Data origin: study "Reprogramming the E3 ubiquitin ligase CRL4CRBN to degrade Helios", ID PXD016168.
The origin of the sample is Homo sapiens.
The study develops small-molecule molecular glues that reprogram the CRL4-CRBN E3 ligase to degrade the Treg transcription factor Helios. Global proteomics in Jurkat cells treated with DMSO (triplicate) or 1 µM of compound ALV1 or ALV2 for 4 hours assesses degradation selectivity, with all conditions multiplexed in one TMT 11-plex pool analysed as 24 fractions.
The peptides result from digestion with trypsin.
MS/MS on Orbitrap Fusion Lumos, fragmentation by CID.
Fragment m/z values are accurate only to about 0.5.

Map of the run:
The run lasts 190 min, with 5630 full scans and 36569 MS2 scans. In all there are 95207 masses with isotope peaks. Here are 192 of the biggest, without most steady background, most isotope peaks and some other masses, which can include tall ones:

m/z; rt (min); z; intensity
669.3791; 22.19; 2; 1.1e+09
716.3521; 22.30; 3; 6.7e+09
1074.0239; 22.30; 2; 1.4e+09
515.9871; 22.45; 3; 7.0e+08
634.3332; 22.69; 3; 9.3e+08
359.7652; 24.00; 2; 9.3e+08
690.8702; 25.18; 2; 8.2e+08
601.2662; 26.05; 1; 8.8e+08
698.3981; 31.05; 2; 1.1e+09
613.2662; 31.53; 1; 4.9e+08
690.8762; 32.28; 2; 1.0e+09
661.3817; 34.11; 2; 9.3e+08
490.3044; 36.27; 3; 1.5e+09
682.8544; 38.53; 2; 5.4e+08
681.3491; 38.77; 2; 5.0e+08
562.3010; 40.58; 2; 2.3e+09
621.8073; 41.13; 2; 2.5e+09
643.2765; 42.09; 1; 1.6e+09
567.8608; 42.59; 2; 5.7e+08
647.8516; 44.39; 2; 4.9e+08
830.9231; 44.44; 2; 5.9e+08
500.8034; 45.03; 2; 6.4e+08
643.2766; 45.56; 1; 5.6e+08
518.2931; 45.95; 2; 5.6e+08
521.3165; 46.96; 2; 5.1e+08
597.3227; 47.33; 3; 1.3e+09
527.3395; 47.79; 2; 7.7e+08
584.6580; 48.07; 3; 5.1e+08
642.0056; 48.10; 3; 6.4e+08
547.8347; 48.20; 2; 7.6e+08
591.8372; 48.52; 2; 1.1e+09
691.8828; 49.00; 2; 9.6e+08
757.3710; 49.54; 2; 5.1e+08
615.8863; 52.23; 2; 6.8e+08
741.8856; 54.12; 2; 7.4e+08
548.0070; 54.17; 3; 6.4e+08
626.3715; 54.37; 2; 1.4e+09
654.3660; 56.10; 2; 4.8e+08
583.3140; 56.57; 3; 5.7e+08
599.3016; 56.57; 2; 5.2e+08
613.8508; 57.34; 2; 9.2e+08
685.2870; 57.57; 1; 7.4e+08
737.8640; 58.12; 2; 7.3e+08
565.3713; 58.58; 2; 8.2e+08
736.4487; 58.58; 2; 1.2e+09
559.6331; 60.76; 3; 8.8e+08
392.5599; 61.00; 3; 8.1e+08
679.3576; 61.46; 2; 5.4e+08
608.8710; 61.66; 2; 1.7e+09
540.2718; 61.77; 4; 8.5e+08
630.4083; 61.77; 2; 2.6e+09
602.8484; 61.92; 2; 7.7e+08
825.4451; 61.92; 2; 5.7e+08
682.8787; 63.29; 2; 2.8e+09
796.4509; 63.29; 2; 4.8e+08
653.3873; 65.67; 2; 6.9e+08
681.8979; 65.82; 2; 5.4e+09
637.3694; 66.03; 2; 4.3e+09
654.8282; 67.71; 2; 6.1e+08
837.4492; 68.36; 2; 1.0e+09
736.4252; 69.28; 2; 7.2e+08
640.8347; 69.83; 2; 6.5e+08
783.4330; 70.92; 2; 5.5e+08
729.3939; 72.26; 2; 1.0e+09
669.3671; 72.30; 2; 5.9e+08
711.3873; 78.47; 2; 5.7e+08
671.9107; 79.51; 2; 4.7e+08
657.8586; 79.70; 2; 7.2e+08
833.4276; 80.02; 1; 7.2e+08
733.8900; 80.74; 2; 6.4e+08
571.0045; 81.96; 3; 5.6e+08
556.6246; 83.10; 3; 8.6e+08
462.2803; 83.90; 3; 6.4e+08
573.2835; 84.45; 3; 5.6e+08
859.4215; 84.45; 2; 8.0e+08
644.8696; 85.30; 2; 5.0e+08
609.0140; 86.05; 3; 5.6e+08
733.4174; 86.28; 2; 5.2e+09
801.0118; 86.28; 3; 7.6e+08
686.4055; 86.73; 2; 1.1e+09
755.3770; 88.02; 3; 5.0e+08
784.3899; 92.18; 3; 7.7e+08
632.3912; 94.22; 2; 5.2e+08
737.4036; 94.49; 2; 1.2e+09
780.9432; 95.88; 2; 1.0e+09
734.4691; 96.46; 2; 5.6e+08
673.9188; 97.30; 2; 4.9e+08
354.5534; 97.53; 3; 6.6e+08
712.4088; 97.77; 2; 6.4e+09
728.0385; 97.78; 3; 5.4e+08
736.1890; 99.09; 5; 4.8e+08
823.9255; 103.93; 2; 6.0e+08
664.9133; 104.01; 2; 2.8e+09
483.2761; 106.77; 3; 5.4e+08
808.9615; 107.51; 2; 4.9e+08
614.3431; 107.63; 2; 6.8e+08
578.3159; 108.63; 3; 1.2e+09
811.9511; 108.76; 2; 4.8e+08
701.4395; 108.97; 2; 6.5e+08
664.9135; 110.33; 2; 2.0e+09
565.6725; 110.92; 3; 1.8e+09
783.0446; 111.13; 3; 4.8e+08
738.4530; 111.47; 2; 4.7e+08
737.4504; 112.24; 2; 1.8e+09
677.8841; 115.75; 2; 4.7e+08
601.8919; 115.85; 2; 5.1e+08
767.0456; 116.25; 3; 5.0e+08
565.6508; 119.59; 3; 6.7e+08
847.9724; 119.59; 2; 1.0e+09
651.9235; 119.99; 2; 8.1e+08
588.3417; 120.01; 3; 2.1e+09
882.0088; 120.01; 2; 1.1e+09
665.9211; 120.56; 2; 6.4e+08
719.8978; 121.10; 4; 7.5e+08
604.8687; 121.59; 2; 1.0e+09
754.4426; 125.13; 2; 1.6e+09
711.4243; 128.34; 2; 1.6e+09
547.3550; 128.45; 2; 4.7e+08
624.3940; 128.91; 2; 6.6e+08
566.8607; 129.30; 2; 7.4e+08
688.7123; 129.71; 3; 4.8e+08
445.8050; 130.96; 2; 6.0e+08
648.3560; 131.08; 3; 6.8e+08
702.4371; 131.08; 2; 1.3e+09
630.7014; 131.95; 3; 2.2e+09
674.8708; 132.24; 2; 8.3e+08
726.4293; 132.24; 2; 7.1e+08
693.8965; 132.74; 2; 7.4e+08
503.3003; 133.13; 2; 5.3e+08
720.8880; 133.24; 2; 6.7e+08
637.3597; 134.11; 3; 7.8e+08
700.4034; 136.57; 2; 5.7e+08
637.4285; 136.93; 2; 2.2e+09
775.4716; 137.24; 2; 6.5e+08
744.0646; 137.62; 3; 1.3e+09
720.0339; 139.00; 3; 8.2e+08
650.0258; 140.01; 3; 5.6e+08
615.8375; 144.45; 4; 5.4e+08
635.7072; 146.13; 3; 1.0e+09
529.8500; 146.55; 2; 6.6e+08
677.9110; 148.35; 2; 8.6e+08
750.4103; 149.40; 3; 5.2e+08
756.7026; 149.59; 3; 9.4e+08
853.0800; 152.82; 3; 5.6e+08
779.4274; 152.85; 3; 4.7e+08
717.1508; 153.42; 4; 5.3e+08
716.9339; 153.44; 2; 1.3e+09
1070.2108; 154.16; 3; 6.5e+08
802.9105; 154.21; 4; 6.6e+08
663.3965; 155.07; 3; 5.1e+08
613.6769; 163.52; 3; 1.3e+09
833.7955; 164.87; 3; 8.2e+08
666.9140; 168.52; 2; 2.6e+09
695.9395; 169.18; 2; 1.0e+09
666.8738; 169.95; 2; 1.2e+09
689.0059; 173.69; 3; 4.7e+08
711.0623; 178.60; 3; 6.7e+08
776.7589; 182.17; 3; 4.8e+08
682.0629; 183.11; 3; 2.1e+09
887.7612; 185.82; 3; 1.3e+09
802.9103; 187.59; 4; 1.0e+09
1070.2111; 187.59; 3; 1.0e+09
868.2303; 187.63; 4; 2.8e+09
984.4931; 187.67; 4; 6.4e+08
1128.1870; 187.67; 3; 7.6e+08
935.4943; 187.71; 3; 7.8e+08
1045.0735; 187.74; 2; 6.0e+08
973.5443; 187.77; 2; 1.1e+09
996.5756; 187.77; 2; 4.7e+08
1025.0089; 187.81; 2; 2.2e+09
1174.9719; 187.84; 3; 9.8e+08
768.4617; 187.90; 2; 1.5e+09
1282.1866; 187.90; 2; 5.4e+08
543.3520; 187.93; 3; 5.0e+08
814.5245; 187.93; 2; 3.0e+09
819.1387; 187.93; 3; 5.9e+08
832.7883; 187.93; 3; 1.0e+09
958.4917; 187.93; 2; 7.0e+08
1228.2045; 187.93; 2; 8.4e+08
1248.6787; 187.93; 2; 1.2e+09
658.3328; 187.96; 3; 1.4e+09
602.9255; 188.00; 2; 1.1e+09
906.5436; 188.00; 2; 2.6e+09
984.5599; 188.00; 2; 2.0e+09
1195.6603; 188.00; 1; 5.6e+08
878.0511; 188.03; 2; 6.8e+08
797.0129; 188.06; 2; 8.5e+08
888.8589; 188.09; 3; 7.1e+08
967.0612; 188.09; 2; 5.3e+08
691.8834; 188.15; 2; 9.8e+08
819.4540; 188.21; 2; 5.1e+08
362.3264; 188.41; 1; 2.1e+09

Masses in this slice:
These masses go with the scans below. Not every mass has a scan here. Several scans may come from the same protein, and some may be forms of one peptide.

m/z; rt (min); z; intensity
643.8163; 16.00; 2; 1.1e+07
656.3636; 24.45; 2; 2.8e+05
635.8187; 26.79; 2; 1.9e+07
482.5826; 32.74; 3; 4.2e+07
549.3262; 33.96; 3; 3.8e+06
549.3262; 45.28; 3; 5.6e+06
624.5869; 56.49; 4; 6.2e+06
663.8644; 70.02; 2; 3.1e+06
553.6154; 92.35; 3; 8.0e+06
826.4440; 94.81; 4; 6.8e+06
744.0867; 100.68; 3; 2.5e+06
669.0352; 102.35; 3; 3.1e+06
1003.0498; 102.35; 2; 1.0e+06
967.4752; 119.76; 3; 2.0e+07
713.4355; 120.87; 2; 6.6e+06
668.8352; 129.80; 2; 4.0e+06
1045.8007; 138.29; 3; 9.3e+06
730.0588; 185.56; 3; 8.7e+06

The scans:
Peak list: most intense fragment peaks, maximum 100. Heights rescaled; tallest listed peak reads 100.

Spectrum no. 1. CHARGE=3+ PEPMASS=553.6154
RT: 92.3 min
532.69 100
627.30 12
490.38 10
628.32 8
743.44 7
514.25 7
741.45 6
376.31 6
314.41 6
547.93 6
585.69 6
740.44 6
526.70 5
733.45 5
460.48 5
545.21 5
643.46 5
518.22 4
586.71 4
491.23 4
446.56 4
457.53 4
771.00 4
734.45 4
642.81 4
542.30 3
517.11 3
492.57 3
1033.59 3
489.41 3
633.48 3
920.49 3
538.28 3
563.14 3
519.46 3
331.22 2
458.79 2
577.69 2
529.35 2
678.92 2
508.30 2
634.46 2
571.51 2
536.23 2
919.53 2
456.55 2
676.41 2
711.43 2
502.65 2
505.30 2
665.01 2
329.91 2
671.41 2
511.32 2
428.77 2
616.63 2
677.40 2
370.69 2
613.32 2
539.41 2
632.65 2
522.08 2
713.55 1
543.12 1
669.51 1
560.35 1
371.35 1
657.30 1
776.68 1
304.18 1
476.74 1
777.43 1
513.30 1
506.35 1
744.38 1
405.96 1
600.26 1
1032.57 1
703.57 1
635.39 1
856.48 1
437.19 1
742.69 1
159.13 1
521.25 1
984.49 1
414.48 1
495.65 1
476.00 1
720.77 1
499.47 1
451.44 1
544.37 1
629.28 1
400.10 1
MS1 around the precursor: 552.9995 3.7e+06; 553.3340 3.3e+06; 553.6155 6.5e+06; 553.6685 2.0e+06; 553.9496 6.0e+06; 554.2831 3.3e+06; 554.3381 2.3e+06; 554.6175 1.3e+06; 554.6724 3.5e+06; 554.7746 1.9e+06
Peaks accounted for: 490.38 (y3 +WER) | 627.30 (y4 +H) | 740.44 (y5 +L) | 331.22 (b1 +[TMT6plex]-T) | 529.35 (b3 +PT) | 676.41 (b4 +M[Oxidation]) | 733.45 (b5 +G) | 919.53 (b6 +W) | 460.48 (b6^2) | 491.23 (y3 iso1)
Top candidate: [TMT6plex]-TPTM[Oxidation]GWLHWER
Confidence in the match: 99%
Protein: Alpha-galactosidase A (GLA, P06280)

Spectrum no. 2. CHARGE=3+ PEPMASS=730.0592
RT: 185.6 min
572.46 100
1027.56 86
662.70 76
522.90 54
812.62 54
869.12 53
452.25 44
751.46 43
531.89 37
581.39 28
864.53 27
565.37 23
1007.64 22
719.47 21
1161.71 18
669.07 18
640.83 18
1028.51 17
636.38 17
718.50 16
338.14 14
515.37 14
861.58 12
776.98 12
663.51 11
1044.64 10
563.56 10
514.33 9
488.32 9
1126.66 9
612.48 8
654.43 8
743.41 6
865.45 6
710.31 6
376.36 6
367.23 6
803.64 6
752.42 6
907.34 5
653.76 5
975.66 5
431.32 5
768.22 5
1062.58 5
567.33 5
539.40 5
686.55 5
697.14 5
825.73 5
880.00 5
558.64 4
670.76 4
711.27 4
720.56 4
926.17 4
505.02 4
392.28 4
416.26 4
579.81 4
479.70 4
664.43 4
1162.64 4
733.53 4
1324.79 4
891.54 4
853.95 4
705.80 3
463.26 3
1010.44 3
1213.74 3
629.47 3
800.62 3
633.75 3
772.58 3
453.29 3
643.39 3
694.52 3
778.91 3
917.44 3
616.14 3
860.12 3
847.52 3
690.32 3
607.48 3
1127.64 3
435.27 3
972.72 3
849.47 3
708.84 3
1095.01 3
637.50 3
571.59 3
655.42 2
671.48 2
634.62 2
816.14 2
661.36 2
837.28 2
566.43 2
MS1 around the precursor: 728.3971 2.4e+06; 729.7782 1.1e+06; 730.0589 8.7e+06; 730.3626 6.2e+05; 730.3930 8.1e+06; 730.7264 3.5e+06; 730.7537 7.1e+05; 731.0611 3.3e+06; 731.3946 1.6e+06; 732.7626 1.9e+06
Peaks accounted for: 338.14 (y2 +YR) | 452.25 (y3 +N) | 565.37 (y4 +L) | 636.38 (y5 +A) | 751.46 (y6 +D) | 864.53 (y7 +L) | 1027.56 (y8 +Y) | 514.33 (y8^2) | 1126.66 (y9 +V) | 1213.74 (y10 +S) | 607.48 (y10^2) | 416.26 (b2 +[TMT6plex]-SV) | 515.37 (b3 +V) | 733.53 (b5 +FA) | 861.58 (b6 +Q) | 975.66 (b7 +N) | 488.32 (b7^2) | 1062.58 (b8 +S) | 531.89 (b8^2) | 1161.71 (b9 +V) | 581.39 (b9^2) | 1324.79 (b10 +Y) | 662.70 (b10^2) | 776.98 (b12^2 +LD) | 812.62 (b13^2 +A) | 869.12 (b14^2 +L) | 1007.64 (b16^2 +NY) | 435.27 (y3-NH3) | 847.52 (y7-NH3) | 1044.64 (b8-H2O) | 522.90 (b8-H2O^2) | 572.46 (b9-H2O^2) | 719.47 (b11^2 or y12-H2O^2) | 453.29 (y3 iso1) | 566.43 (y4 iso1) | 637.50 (y5 iso1) | 752.42 (y6 iso1) | 865.45 (y7 iso1) | 1028.51 (y8 iso1) | 1127.64 (y9 iso1) | 1162.64 (b9 iso1)
Top candidate: [TMT6plex]-SVVFAQNSVYLDALNYR
Confidence in the match: 99%
Protein: Probable ATP-dependent RNA helicase DDX60 (DDX60, Q8IY21)

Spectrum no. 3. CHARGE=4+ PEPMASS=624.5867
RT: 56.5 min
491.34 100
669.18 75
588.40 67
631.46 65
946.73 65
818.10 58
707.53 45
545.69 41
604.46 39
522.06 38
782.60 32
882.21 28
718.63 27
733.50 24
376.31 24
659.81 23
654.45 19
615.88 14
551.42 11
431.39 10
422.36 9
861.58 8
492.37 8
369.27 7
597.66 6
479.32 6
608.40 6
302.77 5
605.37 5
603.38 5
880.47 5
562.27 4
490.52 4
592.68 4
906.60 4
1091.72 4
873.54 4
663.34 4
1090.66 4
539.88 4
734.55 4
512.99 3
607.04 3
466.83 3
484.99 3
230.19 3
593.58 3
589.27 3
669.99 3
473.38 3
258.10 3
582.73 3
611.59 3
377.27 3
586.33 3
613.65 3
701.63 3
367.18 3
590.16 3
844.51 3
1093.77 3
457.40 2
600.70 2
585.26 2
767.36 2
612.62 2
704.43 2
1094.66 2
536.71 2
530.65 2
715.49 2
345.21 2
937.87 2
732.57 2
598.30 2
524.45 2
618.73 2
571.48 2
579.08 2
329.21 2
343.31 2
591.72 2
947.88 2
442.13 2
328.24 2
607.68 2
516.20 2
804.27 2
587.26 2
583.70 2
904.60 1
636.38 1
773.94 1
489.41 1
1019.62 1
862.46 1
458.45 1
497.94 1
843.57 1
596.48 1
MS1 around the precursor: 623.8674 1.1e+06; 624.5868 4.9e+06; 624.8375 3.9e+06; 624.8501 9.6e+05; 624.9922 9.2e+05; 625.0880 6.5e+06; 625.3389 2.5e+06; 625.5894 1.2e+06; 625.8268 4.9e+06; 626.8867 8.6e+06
Peaks accounted for: 376.31 (y1 +K[TMT6plex]) | 491.34 (y2 +D) | 604.46 (y3 +I) | 733.50 (y4 +E) | 861.58 (y5 +Q) | 431.39 (y5^2) | 345.21 (b1 +[TMT6plex]-D) | 654.45 (b9^2) | 718.63 (b10^2 +Q) | 782.60 (b11^2 +Q) | 522.06 (b11^3) | 818.10 (b12^2 +A) | 545.69 (b12^3) | 882.21 (b13^2 +Q) | 588.40 (b13^3) | 946.73 (b14^2 +E) | 631.46 (b14^3) | 669.18 (b15^3 +I) | 707.53 (b16^3 +D) | 473.38 (y2-H2O) | 715.49 (y4-H2O) | 844.51 (y5-NH3) | 377.27 (y1 iso1) | 492.37 (y2 iso1) | 605.37 (y3 iso1) | 734.55 (y4 iso1) | 862.46 (y5 iso1)
Top candidate: [TMT6plex]-DHENRLEALQQAQEIDK[TMT6plex]
Confidence in the match: 99%
Protein: Ribosome quality control complex subunit NEMF (NEMF, O60524)

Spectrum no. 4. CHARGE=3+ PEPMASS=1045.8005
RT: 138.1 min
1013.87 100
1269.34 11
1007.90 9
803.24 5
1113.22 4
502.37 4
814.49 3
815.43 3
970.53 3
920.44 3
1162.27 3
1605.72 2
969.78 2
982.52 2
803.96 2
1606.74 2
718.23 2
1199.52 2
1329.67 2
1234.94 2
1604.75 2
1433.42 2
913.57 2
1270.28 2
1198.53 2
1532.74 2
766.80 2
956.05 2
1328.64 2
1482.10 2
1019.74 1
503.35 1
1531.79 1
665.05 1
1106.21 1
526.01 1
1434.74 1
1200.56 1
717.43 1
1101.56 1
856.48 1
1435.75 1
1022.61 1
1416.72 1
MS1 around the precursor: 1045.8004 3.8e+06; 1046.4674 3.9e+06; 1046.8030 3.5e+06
Peaks accounted for: 502.37 (y4) | 1434.74 (y12) | 718.23 (y12^2) | 1531.79 (y13 +P) | 814.49 (b5) | 803.24 (b11^2) | 969.78 (b14^2 +PHV) | 503.35 (y4 iso1) | 1435.75 (y12 iso1) | 1532.74 (y13 iso1)
Top candidate: [TMT6plex]-DQEPDVHYDFEPHVSANAWS[Phospho]PVMR
Confidence in the match: 65%
Runners-up: [TMT6plex]-DQEPDVHYDFEPHVS[Phospho]ANAWSPVMR - 15%; anything else - 20%
Protein: Rho GTPase-activating protein 45 (ARHGAP45, Q92619), if the peptide is right

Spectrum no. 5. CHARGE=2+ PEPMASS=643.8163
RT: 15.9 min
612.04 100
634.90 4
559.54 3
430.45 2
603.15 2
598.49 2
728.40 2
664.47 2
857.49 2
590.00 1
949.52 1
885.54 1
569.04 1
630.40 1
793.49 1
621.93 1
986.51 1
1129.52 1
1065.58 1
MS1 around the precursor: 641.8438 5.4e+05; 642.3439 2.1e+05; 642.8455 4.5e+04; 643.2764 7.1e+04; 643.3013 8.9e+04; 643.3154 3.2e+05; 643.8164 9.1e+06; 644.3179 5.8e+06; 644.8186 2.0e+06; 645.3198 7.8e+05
Peaks accounted for: 430.45 (b2 +[TMT6plex]-AE) | 559.54 (b3 +E) | 630.40 (b4 +A) | 949.52 (b7 +M[Oxidation]AT) | 634.90 (parent-H2O^2)
Top candidate: [TMT6plex]-AEEAM[Oxidation]ATYR
Confidence in the match: 99%
Protein: Rho GTPase-activating protein 45 (ARHGAP45, Q92619)

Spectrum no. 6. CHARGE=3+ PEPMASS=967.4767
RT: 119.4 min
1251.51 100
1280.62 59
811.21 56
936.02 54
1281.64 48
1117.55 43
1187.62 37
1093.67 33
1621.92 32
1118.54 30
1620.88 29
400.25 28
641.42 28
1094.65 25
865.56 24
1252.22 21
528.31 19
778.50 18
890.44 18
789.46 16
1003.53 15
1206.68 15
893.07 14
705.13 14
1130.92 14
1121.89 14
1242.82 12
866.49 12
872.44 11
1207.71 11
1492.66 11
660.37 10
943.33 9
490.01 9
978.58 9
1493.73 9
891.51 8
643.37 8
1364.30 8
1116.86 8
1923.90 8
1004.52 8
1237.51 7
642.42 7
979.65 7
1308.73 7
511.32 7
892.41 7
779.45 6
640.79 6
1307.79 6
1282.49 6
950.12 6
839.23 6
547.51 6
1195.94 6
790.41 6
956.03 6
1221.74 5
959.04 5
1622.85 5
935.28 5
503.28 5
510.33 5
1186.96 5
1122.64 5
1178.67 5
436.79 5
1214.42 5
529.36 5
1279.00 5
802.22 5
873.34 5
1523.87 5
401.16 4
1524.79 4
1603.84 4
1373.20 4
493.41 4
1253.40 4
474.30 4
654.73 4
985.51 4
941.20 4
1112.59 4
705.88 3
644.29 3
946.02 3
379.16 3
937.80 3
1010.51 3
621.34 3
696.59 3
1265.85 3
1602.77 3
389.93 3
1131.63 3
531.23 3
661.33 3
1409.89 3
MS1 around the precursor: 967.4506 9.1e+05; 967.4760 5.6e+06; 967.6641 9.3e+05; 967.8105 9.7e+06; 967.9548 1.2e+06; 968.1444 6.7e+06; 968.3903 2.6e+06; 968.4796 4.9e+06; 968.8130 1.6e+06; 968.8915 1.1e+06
Peaks accounted for: 400.25 (y3 +PQR) | 528.31 (y4 +Q) | 641.42 (y5 +L) | 778.50 (y6 +H) | 389.93 (y6^2) | 865.56 (y7 +S) | 978.58 (y8 +L) | 490.01 (y8^2) | 1093.67 (y9 +D) | 547.51 (y9^2) | 1206.68 (y10 +I) | 1307.79 (y11 +T) | 705.13 (y12^2 +T) | 1523.87 (y13 +D) | 1620.88 (y14 +P) | 811.21 (y14^2) | 474.30 (b2 +[TMT6plex]-DE) | 531.23 (b3 +G) | 660.37 (b4 +E) | 789.46 (b5 +E) | 890.44 (b6 +T) | 1003.53 (b7 +L) | 1117.55 (b8 +N) | 1280.62 (b9 +Y) | 1492.66 (b11 +PD) | 1130.92 (b18^2) | 1251.51 (b20^2 +LQ) | 510.33 (y4-H2O) | 511.32 (y4-NH3) | 1603.84 (y14-NH3) | 872.44 (b6-H2O) | 985.51 (b7-H2O) | 503.28 (a3) | 401.16 (y3 iso1) | 529.36 (y4 iso1) | 661.33 (b4 iso1) | 779.45 (y6 iso1) | 790.41 (b5 iso1) | 866.49 (y7 iso1) | 873.34 (b6-H2O iso1) | 891.51 (b6 iso1) | 1004.52 (b7 iso1) | 1094.65 (y9 iso1) | 1118.54 (b8 iso1) | 1207.71 (y10 iso1) | 1281.64 (b9 iso1) | 1493.73 (b11 iso1) | 1524.79 (y13 iso1) | 1621.92 (y14 iso1)
Top candidate: [TMT6plex]-DEGEETLNYPDTTIDLSHLQPQR
Confidence in the match: 99%
Protein: Ribosome quality control complex subunit NEMF (NEMF, O60524)

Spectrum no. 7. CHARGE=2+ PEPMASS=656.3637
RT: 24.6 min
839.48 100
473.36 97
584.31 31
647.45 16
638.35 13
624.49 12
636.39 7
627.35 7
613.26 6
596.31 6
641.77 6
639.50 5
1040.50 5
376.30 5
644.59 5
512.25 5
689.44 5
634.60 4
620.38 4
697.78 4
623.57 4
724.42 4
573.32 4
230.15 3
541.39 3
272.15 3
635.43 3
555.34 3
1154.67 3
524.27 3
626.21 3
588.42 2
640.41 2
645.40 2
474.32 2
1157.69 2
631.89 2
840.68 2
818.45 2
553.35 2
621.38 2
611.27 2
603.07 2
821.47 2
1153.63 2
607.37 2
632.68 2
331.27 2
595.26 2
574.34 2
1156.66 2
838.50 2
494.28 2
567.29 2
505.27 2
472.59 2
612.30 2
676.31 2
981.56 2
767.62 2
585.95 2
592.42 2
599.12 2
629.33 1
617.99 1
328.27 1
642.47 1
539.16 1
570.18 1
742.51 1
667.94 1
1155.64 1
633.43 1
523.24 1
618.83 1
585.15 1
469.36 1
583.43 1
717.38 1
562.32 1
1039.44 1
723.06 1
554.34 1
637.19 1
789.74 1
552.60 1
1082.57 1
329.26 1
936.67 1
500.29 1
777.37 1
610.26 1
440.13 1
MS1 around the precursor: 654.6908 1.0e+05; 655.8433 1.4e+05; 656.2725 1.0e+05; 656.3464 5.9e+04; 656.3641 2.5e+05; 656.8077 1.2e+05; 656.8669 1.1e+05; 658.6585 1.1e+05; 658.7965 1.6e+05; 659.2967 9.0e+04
Peaks accounted for: 376.30 (y1 +K[TMT6plex]) | 473.36 (y2 +P) | 588.42 (y3 +D) | 818.45 (y5 +TE) | 724.42 (b4) | 839.48 (b5 +D) | 647.45 (parent-H2O^2) | 474.32 (y2 iso1)
Top candidate: [TMT6plex]-TYTEDPK[TMT6plex]
Confidence in the match: 99%
Protein: Intraflagellar transport protein 140 homolog (IFT140, Q96RY7)

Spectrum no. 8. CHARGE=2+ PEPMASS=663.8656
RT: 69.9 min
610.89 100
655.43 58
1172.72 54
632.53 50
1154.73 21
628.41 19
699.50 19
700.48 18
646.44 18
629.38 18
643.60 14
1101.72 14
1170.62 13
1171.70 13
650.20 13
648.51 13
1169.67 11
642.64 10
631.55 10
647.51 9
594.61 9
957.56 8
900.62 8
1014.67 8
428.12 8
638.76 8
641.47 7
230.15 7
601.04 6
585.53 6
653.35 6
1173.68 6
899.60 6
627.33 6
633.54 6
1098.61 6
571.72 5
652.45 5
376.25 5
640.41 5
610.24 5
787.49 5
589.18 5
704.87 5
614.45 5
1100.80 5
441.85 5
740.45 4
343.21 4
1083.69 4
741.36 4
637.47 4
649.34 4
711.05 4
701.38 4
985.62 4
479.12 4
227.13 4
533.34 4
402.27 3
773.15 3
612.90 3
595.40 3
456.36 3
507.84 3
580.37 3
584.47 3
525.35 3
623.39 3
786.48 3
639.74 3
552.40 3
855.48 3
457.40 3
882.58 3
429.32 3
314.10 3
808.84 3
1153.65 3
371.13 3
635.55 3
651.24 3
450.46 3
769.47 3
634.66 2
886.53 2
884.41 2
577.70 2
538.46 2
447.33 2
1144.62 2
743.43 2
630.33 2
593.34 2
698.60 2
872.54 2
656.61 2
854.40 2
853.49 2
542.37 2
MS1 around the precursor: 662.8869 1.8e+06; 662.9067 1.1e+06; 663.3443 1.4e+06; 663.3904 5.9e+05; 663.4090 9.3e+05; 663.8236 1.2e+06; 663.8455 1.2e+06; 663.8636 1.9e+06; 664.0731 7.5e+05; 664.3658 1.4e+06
Peaks accounted for: 227.13 (y2 +AH) | 314.10 (y3 +S) | 371.13 (y4 +G) | 428.12 (y5 +G) | 628.41 (y7 +SL) | 743.43 (y8 +D) | 343.21 (b1 +[TMT6plex]-L) | 456.36 (b2 +L) | 584.47 (b3 +Q) | 699.50 (b4 +D) | 786.48 (b5 +S) | 899.60 (b6 +L) | 1100.80 (b9 +GGS) | 853.49 (y9-H2O) | 854.40 (y9-NH3) | 769.47 (b5-NH3) | 882.58 (b6-NH3) | 1083.69 (b9-NH3) | 1153.65 (b10-H2O) | 1154.73 (b10-NH3) | 429.32 (y5 iso1)
Top candidate: [TMT6plex]-LLQDSLGGSAH
Confidence in the match: 99%
Protein: Kinesin-like protein KIF22 (KIF22, Q14807)

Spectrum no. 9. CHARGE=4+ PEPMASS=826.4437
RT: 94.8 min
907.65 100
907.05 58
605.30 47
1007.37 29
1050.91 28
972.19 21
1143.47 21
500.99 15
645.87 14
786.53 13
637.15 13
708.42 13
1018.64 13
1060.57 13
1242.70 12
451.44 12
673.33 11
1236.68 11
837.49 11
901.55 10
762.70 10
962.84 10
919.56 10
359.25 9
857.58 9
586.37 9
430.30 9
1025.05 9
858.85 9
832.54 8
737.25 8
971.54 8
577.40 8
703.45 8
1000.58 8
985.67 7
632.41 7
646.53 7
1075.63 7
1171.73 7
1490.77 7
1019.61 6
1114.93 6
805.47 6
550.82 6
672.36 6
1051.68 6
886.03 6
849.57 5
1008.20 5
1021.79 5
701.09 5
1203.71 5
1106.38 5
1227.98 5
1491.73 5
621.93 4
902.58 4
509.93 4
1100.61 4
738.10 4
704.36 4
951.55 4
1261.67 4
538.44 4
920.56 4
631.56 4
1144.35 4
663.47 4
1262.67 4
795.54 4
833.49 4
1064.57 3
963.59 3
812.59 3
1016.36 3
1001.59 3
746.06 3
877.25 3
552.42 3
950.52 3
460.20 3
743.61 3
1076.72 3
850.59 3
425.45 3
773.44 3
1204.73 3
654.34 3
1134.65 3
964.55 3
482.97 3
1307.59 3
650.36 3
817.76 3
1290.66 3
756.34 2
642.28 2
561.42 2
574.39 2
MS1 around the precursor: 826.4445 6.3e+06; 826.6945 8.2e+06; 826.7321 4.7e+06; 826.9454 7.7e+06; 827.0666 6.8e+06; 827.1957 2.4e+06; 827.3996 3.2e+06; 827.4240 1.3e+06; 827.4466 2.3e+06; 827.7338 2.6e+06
Peaks accounted for: 1261.67 (y11) | 858.85 (y13^2 +PK[TMT6plex]) | 907.05 (y14^2 +P) | 605.30 (y14^3) | 971.54 (y15^2 +E) | 1007.37 (y16^2 +A) | 1050.91 (y17^2 +S) | 1143.47 (y19^2 +GQ) | 762.70 (y19^3) | 561.42 (b3 +[TMT6plex]-PSF) | 632.41 (b4 +A) | 703.45 (b5 +A) | 832.54 (b6 +E) | 919.56 (b7 +S) | 1018.64 (b8 +V) | 1075.63 (b9 +G) | 1203.71 (b10 +Q) | 1290.66 (b11 +S) | 645.87 (b11^2) | 1490.77 (b13 +AE) | 1060.57 (y9-NH3) | 901.55 (b7-H2O) | 1000.58 (b8-H2O) | 704.36 (b5 iso1) | 833.49 (b6 iso1) | 902.58 (b7-H2O iso1) | 920.56 (b7 iso1) | 1001.59 (b8-H2O iso1) | 1019.61 (b8 iso1) | 1076.72 (b9 iso1) | 1204.73 (b10 iso1) | 1262.67 (y11 iso1) | 1491.73 (b13 iso1)
Top candidate: [TMT6plex]-PSFAAESVGQSAEPPK[TMT6plex]PSVEPALQQHR
Confidence in the match: 99%
Protein: BCL-6 corepressor (BCOR, Q6W2J9)

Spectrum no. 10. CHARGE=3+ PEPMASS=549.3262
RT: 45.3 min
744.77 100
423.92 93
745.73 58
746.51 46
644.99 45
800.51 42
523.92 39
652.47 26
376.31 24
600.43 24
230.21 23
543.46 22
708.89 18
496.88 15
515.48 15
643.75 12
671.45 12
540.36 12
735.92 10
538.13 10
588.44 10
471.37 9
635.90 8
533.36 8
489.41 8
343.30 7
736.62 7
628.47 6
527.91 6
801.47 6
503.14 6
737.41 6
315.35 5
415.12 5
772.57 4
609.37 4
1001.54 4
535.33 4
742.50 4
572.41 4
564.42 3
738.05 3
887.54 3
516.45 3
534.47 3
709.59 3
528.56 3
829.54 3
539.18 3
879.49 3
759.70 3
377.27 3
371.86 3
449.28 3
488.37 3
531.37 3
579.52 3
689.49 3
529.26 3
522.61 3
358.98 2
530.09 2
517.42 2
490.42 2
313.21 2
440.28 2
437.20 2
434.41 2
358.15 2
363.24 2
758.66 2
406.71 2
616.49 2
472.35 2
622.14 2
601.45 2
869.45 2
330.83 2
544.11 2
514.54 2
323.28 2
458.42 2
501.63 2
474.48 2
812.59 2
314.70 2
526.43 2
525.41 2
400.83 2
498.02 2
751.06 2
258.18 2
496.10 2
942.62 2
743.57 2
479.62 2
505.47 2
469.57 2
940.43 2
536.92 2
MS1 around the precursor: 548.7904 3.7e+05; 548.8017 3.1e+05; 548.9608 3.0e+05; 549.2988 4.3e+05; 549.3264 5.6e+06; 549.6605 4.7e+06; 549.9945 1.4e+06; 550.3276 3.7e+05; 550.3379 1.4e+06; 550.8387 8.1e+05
Peaks accounted for: 376.31 (y1 +K[TMT6plex]) | 759.70 (y4 +NLR) | 423.92 (y5^2 +S) | 488.37 (y6^2 +E) | 523.92 (y7^2 +A) | 588.44 (y8^2 +E) | 652.47 (y9^2 +Q) | 343.30 (b1 +[TMT6plex]-L) | 471.37 (b2 +Q) | 600.43 (b3 +E) | 671.45 (b4 +A) | 800.51 (b5 +E) | 887.54 (b6 +S) | 1001.54 (b7 +N) | 635.90 (b9^2 +LR) | 628.47 (y3-NH3) | 742.50 (y4-NH3) | 315.35 (a1) | 572.41 (a3) | 543.46 (parent-H2O^3) | 377.27 (y1 iso1) | 472.35 (b2 iso1) | 601.45 (b3 iso1) | 743.57 (y4-NH3 iso1) | 801.47 (b5 iso1)
Top candidate: [TMT6plex]-LQEAESNLRK[TMT6plex]
Confidence in the match: 99%
Protein: Rho GTPase-activating protein 45 (ARHGAP45, Q92619)

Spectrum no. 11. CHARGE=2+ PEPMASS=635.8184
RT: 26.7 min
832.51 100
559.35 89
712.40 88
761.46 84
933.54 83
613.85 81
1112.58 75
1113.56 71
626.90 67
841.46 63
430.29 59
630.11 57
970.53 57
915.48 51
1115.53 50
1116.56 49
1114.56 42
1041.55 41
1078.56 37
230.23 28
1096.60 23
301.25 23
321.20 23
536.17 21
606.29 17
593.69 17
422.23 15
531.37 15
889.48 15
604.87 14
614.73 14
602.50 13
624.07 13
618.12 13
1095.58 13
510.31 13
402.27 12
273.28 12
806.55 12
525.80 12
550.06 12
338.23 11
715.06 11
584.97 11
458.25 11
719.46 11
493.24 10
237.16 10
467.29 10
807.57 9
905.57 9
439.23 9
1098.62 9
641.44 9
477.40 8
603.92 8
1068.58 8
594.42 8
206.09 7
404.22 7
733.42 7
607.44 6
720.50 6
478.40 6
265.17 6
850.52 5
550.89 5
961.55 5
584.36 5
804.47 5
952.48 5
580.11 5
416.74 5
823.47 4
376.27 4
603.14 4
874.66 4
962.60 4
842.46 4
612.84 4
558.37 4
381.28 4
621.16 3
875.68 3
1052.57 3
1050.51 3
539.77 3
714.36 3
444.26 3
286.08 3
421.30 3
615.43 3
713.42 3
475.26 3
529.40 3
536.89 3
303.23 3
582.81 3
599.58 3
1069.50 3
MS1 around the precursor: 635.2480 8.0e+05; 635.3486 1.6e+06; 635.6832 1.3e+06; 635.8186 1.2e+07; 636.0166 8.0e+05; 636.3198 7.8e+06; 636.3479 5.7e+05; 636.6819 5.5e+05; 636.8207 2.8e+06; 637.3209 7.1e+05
Relative to scan 5, this peptide measures about 16.00 Da lighter. Shared peaks include that scan's b2 and b3. Moved by the same mass: that scan's b7 to 933.54.
Peaks accounted for: 338.23 (y2 +YR) | 439.23 (y3 +T) | 510.31 (y4 +A) | 641.44 (y5 +M) | 712.40 (y6 +A) | 841.46 (y7 +E) | 970.53 (y8 +E) | 301.25 (b1 +[TMT6plex]-A) | 430.29 (b2 +E) | 559.35 (b3 +E) | 761.46 (b5 +AM) | 832.51 (b6 +A) | 933.54 (b7 +T) | 1096.60 (b8 +Y) | 422.23 (y3-NH3) | 823.47 (y7-H2O) | 952.48 (y8-H2O) | 915.48 (b7-H2O) | 1078.56 (b8-H2O) | 273.28 (a1) | 402.27 (a2) | 531.37 (a3) | 733.42 (a5) | 804.47 (a6) | 905.57 (a7) | 1068.58 (a8) | 321.20 (y2-NH3 or y5^2) | 626.90 (parent-H2O^2) | 713.42 (y6 iso1) | 842.46 (y7 iso1)
Top candidate: [TMT6plex]-AEEAMATYR
Confidence in the match: 99%
Protein: Rho GTPase-activating protein 45 (ARHGAP45, Q92619)

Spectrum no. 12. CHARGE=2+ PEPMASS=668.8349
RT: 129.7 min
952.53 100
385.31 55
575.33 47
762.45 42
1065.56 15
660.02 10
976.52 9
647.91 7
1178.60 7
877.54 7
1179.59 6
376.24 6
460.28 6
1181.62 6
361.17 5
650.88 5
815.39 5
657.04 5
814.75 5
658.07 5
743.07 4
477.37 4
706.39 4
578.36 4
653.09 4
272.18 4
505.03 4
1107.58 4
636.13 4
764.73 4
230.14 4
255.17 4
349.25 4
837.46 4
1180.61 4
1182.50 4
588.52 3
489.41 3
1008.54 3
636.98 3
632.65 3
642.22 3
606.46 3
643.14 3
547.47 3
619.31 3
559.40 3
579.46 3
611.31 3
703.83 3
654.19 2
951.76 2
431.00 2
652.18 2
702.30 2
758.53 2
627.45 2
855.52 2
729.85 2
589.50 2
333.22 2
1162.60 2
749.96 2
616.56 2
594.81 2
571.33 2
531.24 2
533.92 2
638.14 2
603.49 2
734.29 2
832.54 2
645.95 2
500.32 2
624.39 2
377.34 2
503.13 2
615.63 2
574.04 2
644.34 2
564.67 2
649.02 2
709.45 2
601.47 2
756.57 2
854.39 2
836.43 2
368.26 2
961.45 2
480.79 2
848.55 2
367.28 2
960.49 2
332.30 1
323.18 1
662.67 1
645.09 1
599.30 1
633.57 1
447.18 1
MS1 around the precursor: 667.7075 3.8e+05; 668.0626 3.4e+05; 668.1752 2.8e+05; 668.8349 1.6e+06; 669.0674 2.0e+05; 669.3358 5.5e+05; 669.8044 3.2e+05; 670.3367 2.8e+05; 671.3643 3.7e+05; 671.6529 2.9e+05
Peaks accounted for: 272.18 (y2 +PR) | 385.31 (y3 +L) | 762.45 (y6 +MMD) | 877.54 (y7 +D) | 976.52 (y8 +V) | 361.17 (b1 +[TMT6plex]-M) | 460.28 (b2 +V) | 575.33 (b3 +D) | 706.39 (b4 +M) | 837.46 (b5 +M) | 952.53 (b6 +D) | 1065.56 (b7 +L) | 255.17 (y2-NH3) | 660.02 (parent-H2O^2)
Top candidate: [TMT6plex]-MVDMMDLPR
Confidence in the match: 99%
Protein: Replication protein A 14 kDa subunit (RPA3, P35244)

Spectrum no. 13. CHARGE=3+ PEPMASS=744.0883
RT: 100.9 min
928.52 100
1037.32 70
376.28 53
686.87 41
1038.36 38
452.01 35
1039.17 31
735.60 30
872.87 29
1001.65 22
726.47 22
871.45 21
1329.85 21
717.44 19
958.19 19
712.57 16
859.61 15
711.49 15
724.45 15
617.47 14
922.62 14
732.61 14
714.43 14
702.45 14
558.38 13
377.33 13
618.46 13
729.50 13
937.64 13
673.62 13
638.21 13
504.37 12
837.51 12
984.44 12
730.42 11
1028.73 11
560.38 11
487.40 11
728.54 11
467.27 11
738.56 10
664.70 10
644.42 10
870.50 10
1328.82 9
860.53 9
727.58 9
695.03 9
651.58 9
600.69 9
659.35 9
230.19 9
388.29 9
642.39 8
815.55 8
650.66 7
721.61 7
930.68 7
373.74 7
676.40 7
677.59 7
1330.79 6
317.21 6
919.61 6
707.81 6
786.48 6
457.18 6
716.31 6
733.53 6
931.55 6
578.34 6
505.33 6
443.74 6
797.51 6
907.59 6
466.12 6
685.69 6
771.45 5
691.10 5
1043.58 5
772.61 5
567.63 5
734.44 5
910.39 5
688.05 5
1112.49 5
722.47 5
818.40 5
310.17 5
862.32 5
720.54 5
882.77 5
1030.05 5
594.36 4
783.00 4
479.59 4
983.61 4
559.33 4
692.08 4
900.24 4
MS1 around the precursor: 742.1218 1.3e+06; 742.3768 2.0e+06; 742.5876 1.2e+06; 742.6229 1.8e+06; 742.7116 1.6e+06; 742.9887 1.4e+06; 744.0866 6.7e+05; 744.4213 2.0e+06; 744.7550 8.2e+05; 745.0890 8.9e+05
Peaks accounted for: 376.28 (y1 +K[TMT6plex]) | 578.34 (y3 +SD) | 452.01 (y6^2 +RPA) | 594.36 (y9^2 +GLD) | 686.87 (y11^2 +AL) | 786.48 (y13^2 +AE) | 872.87 (y15^2 +AT) | 317.21 (b1 +[TMT6plex]-S) | 388.29 (b2 +A) | 487.40 (b3 +V) | 558.38 (b4 +A) | 659.35 (b5 +T) | 859.61 (b7 +AE) | 930.68 (b8 +A) | 1043.58 (b9 +L) | 1328.82 (b12 +GLD) | 870.50 (b16^2) | 560.38 (y3-H2O) | 729.50 (y5-NH3) | 702.45 (a6) | 377.33 (y1 iso1) | 559.33 (b4 iso1) | 860.53 (b7 iso1)
Top candidate: [TMT6plex]-SAVATAEALGLDRPASDK[TMT6plex]
Confidence in the match: 99%
Protein: BCL-6 corepressor (BCOR, Q6W2J9)

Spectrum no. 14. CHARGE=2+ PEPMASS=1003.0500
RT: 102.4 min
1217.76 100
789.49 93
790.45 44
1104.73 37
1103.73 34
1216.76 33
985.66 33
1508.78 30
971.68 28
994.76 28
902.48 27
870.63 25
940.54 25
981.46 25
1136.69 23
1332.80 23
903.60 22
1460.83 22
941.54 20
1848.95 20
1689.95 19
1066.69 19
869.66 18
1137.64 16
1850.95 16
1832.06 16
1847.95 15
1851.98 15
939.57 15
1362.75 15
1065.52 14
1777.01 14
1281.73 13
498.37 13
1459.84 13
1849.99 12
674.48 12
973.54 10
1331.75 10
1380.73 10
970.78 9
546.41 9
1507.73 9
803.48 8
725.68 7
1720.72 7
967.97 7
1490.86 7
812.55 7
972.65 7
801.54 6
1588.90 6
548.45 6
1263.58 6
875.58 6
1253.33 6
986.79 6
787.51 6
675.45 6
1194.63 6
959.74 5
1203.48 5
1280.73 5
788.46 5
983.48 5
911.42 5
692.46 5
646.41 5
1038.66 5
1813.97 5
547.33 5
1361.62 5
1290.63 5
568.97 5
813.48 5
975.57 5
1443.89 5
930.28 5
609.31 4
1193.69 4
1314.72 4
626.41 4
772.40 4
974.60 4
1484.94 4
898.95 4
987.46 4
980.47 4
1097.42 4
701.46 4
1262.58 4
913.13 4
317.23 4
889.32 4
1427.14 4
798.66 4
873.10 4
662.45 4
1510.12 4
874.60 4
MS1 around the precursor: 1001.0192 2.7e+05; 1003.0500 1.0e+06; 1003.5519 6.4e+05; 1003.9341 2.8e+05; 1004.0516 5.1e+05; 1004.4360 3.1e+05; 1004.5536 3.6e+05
Peaks accounted for: 498.37 (y4) | 626.41 (y5 +Q) | 725.68 (y6 +V) | 812.55 (y7 +S) | 869.66 (y8 +G) | 940.54 (y9 +A) | 1103.73 (y10 +Y) | 1216.76 (y11 +I) | 1331.75 (y12 +D) | 1459.84 (y13 +Q) | 317.23 (b1 +[TMT6plex]-S) | 546.41 (b3 +TQ) | 674.48 (b4 +Q) | 789.49 (b5 +D) | 902.48 (b6 +I) | 1065.52 (b7 +Y) | 1136.69 (b8 +A) | 1193.69 (b9 +G) | 1280.73 (b10 +S) | 1507.73 (b12 +VQ) | 1314.72 (y12-NH3) | 772.40 (b5-NH3) | 1362.75 (b11-NH3) | 1490.86 (b12-NH3) | 1813.97 (b15-NH3) | 646.41 (a4) | 874.60 (a6) | 1689.95 (a14) | 675.45 (b4 iso1) | 790.45 (b5 iso1) | 1137.64 (b8 iso1)
Top candidate: [TMT6plex]-STQQDIYAGSVQPILR
Confidence in the match: 99%
Protein: Kinesin-like protein KIF22 (KIF22, Q14807)

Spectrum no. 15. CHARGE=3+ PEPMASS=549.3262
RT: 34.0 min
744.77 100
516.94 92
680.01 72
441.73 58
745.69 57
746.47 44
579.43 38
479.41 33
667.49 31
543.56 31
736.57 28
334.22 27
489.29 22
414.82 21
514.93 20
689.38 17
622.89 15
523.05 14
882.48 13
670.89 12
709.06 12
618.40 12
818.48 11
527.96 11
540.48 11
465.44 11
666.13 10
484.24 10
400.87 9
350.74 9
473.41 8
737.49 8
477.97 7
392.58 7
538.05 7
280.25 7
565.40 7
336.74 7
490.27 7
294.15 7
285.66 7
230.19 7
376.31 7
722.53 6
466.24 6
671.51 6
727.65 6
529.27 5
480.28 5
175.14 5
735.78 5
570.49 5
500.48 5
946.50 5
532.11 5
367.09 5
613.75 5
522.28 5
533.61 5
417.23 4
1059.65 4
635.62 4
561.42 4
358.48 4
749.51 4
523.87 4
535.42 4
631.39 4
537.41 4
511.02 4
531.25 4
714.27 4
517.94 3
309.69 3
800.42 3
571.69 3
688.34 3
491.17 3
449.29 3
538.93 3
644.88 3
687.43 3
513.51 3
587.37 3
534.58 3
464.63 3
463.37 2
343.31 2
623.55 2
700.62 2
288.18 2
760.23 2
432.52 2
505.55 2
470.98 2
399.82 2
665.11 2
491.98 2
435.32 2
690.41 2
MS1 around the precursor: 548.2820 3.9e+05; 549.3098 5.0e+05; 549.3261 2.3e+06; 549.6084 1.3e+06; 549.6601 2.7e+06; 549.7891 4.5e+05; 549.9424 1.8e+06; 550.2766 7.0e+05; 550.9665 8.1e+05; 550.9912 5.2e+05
Peaks accounted for: 175.14 (y1 +R) | 288.18 (y2 +L) | 489.29 (y4 +SN) | 618.40 (y5 +E) | 689.38 (y6 +A) | 818.48 (y7 +E) | 946.50 (y8 +Q) | 1059.65 (y9 +L) | 587.37 (b1 +[TMT6plex]-K[TMT6plex]) | 700.62 (b2 +L) | 350.74 (b2^2) | 414.82 (b3^2 +Q) | 479.41 (b4^2 +E) | 514.93 (b5^2 +A) | 579.43 (b6^2 +E) | 622.89 (b7^2 +S) | 680.01 (b8^2 +N) | 736.57 (b9^2 +L) | 400.87 (y7-H2O^2) | 670.89 (b8-H2O^2) | 543.56 (parent-H2O^3) | 490.27 (y4 iso1) | 690.41 (y6 iso1)
Top candidate: [TMT6plex]-K[TMT6plex]LQEAESNLR
Confidence in the match: 99%
Protein: Rho GTPase-activating protein 45 (ARHGAP45, Q92619)

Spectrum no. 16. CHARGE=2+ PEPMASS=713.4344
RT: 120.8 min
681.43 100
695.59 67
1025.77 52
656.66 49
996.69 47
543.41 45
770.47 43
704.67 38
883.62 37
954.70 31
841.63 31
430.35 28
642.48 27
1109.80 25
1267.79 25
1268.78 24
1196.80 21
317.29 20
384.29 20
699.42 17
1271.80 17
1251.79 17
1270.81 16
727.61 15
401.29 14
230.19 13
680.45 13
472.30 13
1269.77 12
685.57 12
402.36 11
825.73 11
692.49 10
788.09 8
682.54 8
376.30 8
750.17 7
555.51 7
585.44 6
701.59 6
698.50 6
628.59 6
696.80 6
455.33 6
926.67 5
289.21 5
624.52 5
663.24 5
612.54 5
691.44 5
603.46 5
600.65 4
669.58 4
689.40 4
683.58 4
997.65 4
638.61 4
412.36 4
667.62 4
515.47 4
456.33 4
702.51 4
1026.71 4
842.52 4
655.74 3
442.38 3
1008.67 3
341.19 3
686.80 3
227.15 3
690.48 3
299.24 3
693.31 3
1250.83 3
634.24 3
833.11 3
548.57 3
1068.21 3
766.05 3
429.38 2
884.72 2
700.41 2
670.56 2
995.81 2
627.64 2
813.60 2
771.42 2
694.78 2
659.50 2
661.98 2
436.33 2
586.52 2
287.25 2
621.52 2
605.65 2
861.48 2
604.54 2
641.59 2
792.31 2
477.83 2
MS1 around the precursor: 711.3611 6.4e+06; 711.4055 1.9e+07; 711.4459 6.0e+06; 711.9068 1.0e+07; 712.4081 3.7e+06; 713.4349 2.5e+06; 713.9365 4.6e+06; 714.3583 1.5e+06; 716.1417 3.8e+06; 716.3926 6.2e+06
Peaks accounted for: 401.29 (y3 +PER) | 472.30 (y4 +A) | 585.44 (y5 +I) | 699.42 (y6 +N) | 770.47 (y7 +A) | 883.62 (y8 +I) | 996.69 (y9 +L) | 1109.80 (y10 +I) | 317.29 (b1 +[TMT6plex]-S) | 430.35 (b2 +I) | 543.41 (b3 +L) | 656.66 (b4 +I) | 727.61 (b5 +A) | 841.63 (b6 +N) | 954.70 (b7 +I) | 1025.77 (b8 +A) | 1251.79 (b10 +PE) | 287.25 (y2-NH3) | 384.29 (y3-NH3) | 455.33 (y4-NH3) | 412.36 (b2-H2O) | 638.61 (b4-H2O) | 1008.67 (b8-NH3) | 289.21 (a1) | 515.47 (a3) | 628.59 (a4) | 813.60 (a6) | 926.67 (a7) | 704.67 (parent-H2O^2) | 586.52 (y5 iso1) | 700.41 (y6 iso1) | 771.42 (y7 iso1) | 842.52 (b6 iso1) | 884.72 (y8 iso1) | 997.65 (y9 iso1) | 1026.71 (b8 iso1)
Top candidate: [TMT6plex]-SILIANIAPER
Confidence in the match: 99%
Protein: Kinesin-like protein KIF22 (KIF22, Q14807)

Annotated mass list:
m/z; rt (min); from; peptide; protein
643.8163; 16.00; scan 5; [TMT6plex]-AEEAM[Oxidation]ATYR; ARHGAP45
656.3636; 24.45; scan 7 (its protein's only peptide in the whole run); [TMT6plex]-TYTEDPK[TMT6plex]; IFT140 (rests on one peptide)
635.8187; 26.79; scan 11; [TMT6plex]-AEEAMATYR; ARHGAP45
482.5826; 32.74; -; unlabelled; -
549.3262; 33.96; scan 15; [TMT6plex]-K[TMT6plex]LQEAESNLR; ARHGAP45
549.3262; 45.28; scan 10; [TMT6plex]-LQEAESNLRK[TMT6plex]; ARHGAP45
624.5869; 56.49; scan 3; [TMT6plex]-DHENRLEALQQAQEIDK[TMT6plex]; NEMF
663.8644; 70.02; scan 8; [TMT6plex]-LLQDSLGGSAH; KIF22
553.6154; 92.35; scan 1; [TMT6plex]-TPTM[Oxidation]GWLHWER; GLA
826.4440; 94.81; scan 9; [TMT6plex]-PSFAAESVGQSAEPPK[TMT6plex]PSVEPALQQHR; BCOR
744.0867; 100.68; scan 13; [TMT6plex]-SAVATAEALGLDRPASDK[TMT6plex]; BCOR
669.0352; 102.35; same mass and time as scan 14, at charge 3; [TMT6plex]-STQQDIYAGSVQPILR; KIF22
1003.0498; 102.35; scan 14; [TMT6plex]-STQQDIYAGSVQPILR; KIF22
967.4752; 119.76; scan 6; [TMT6plex]-DEGEETLNYPDTTIDLSHLQPQR; NEMF
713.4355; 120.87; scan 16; [TMT6plex]-SILIANIAPER; KIF22
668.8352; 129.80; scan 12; [TMT6plex]-MVDMMDLPR; RPA3
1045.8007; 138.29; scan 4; [TMT6plex]-DQEPDVHYDFEPHVSANAWS[Phospho]PVMR (uncertain); ARHGAP45, if the peptide is right
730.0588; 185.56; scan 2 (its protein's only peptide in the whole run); [TMT6plex]-SVVFAQNSVYLDALNYR; DDX60 (rests on one peptide)

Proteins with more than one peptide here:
- Scans 3 and 6: 2 peptides of Ribosome quality control complex subunit NEMF (NEMF, O60524). These scans cover residues 329-345 and 769-791 of its 1076 residues.
- Scans 5, 10, 11 and 15: 3 peptides of Rho GTPase-activating protein 45 (ARHGAP45, Q92619). These scans cover residues 394-404 and 459-467 of its 1136 residues. Scan 4 may belong here too.
- Scans 8, 14 and 16: 3 peptides of Kinesin-like protein KIF22 (KIF22, Q14807). These scans cover residues 98-113 and 328-349 of its 665 residues.
- Scans 9 and 13: 2 peptides of BCL-6 corepressor (BCOR, Q6W2J9). These scans cover residues 158-175 and 824-850 of its 1755 residues.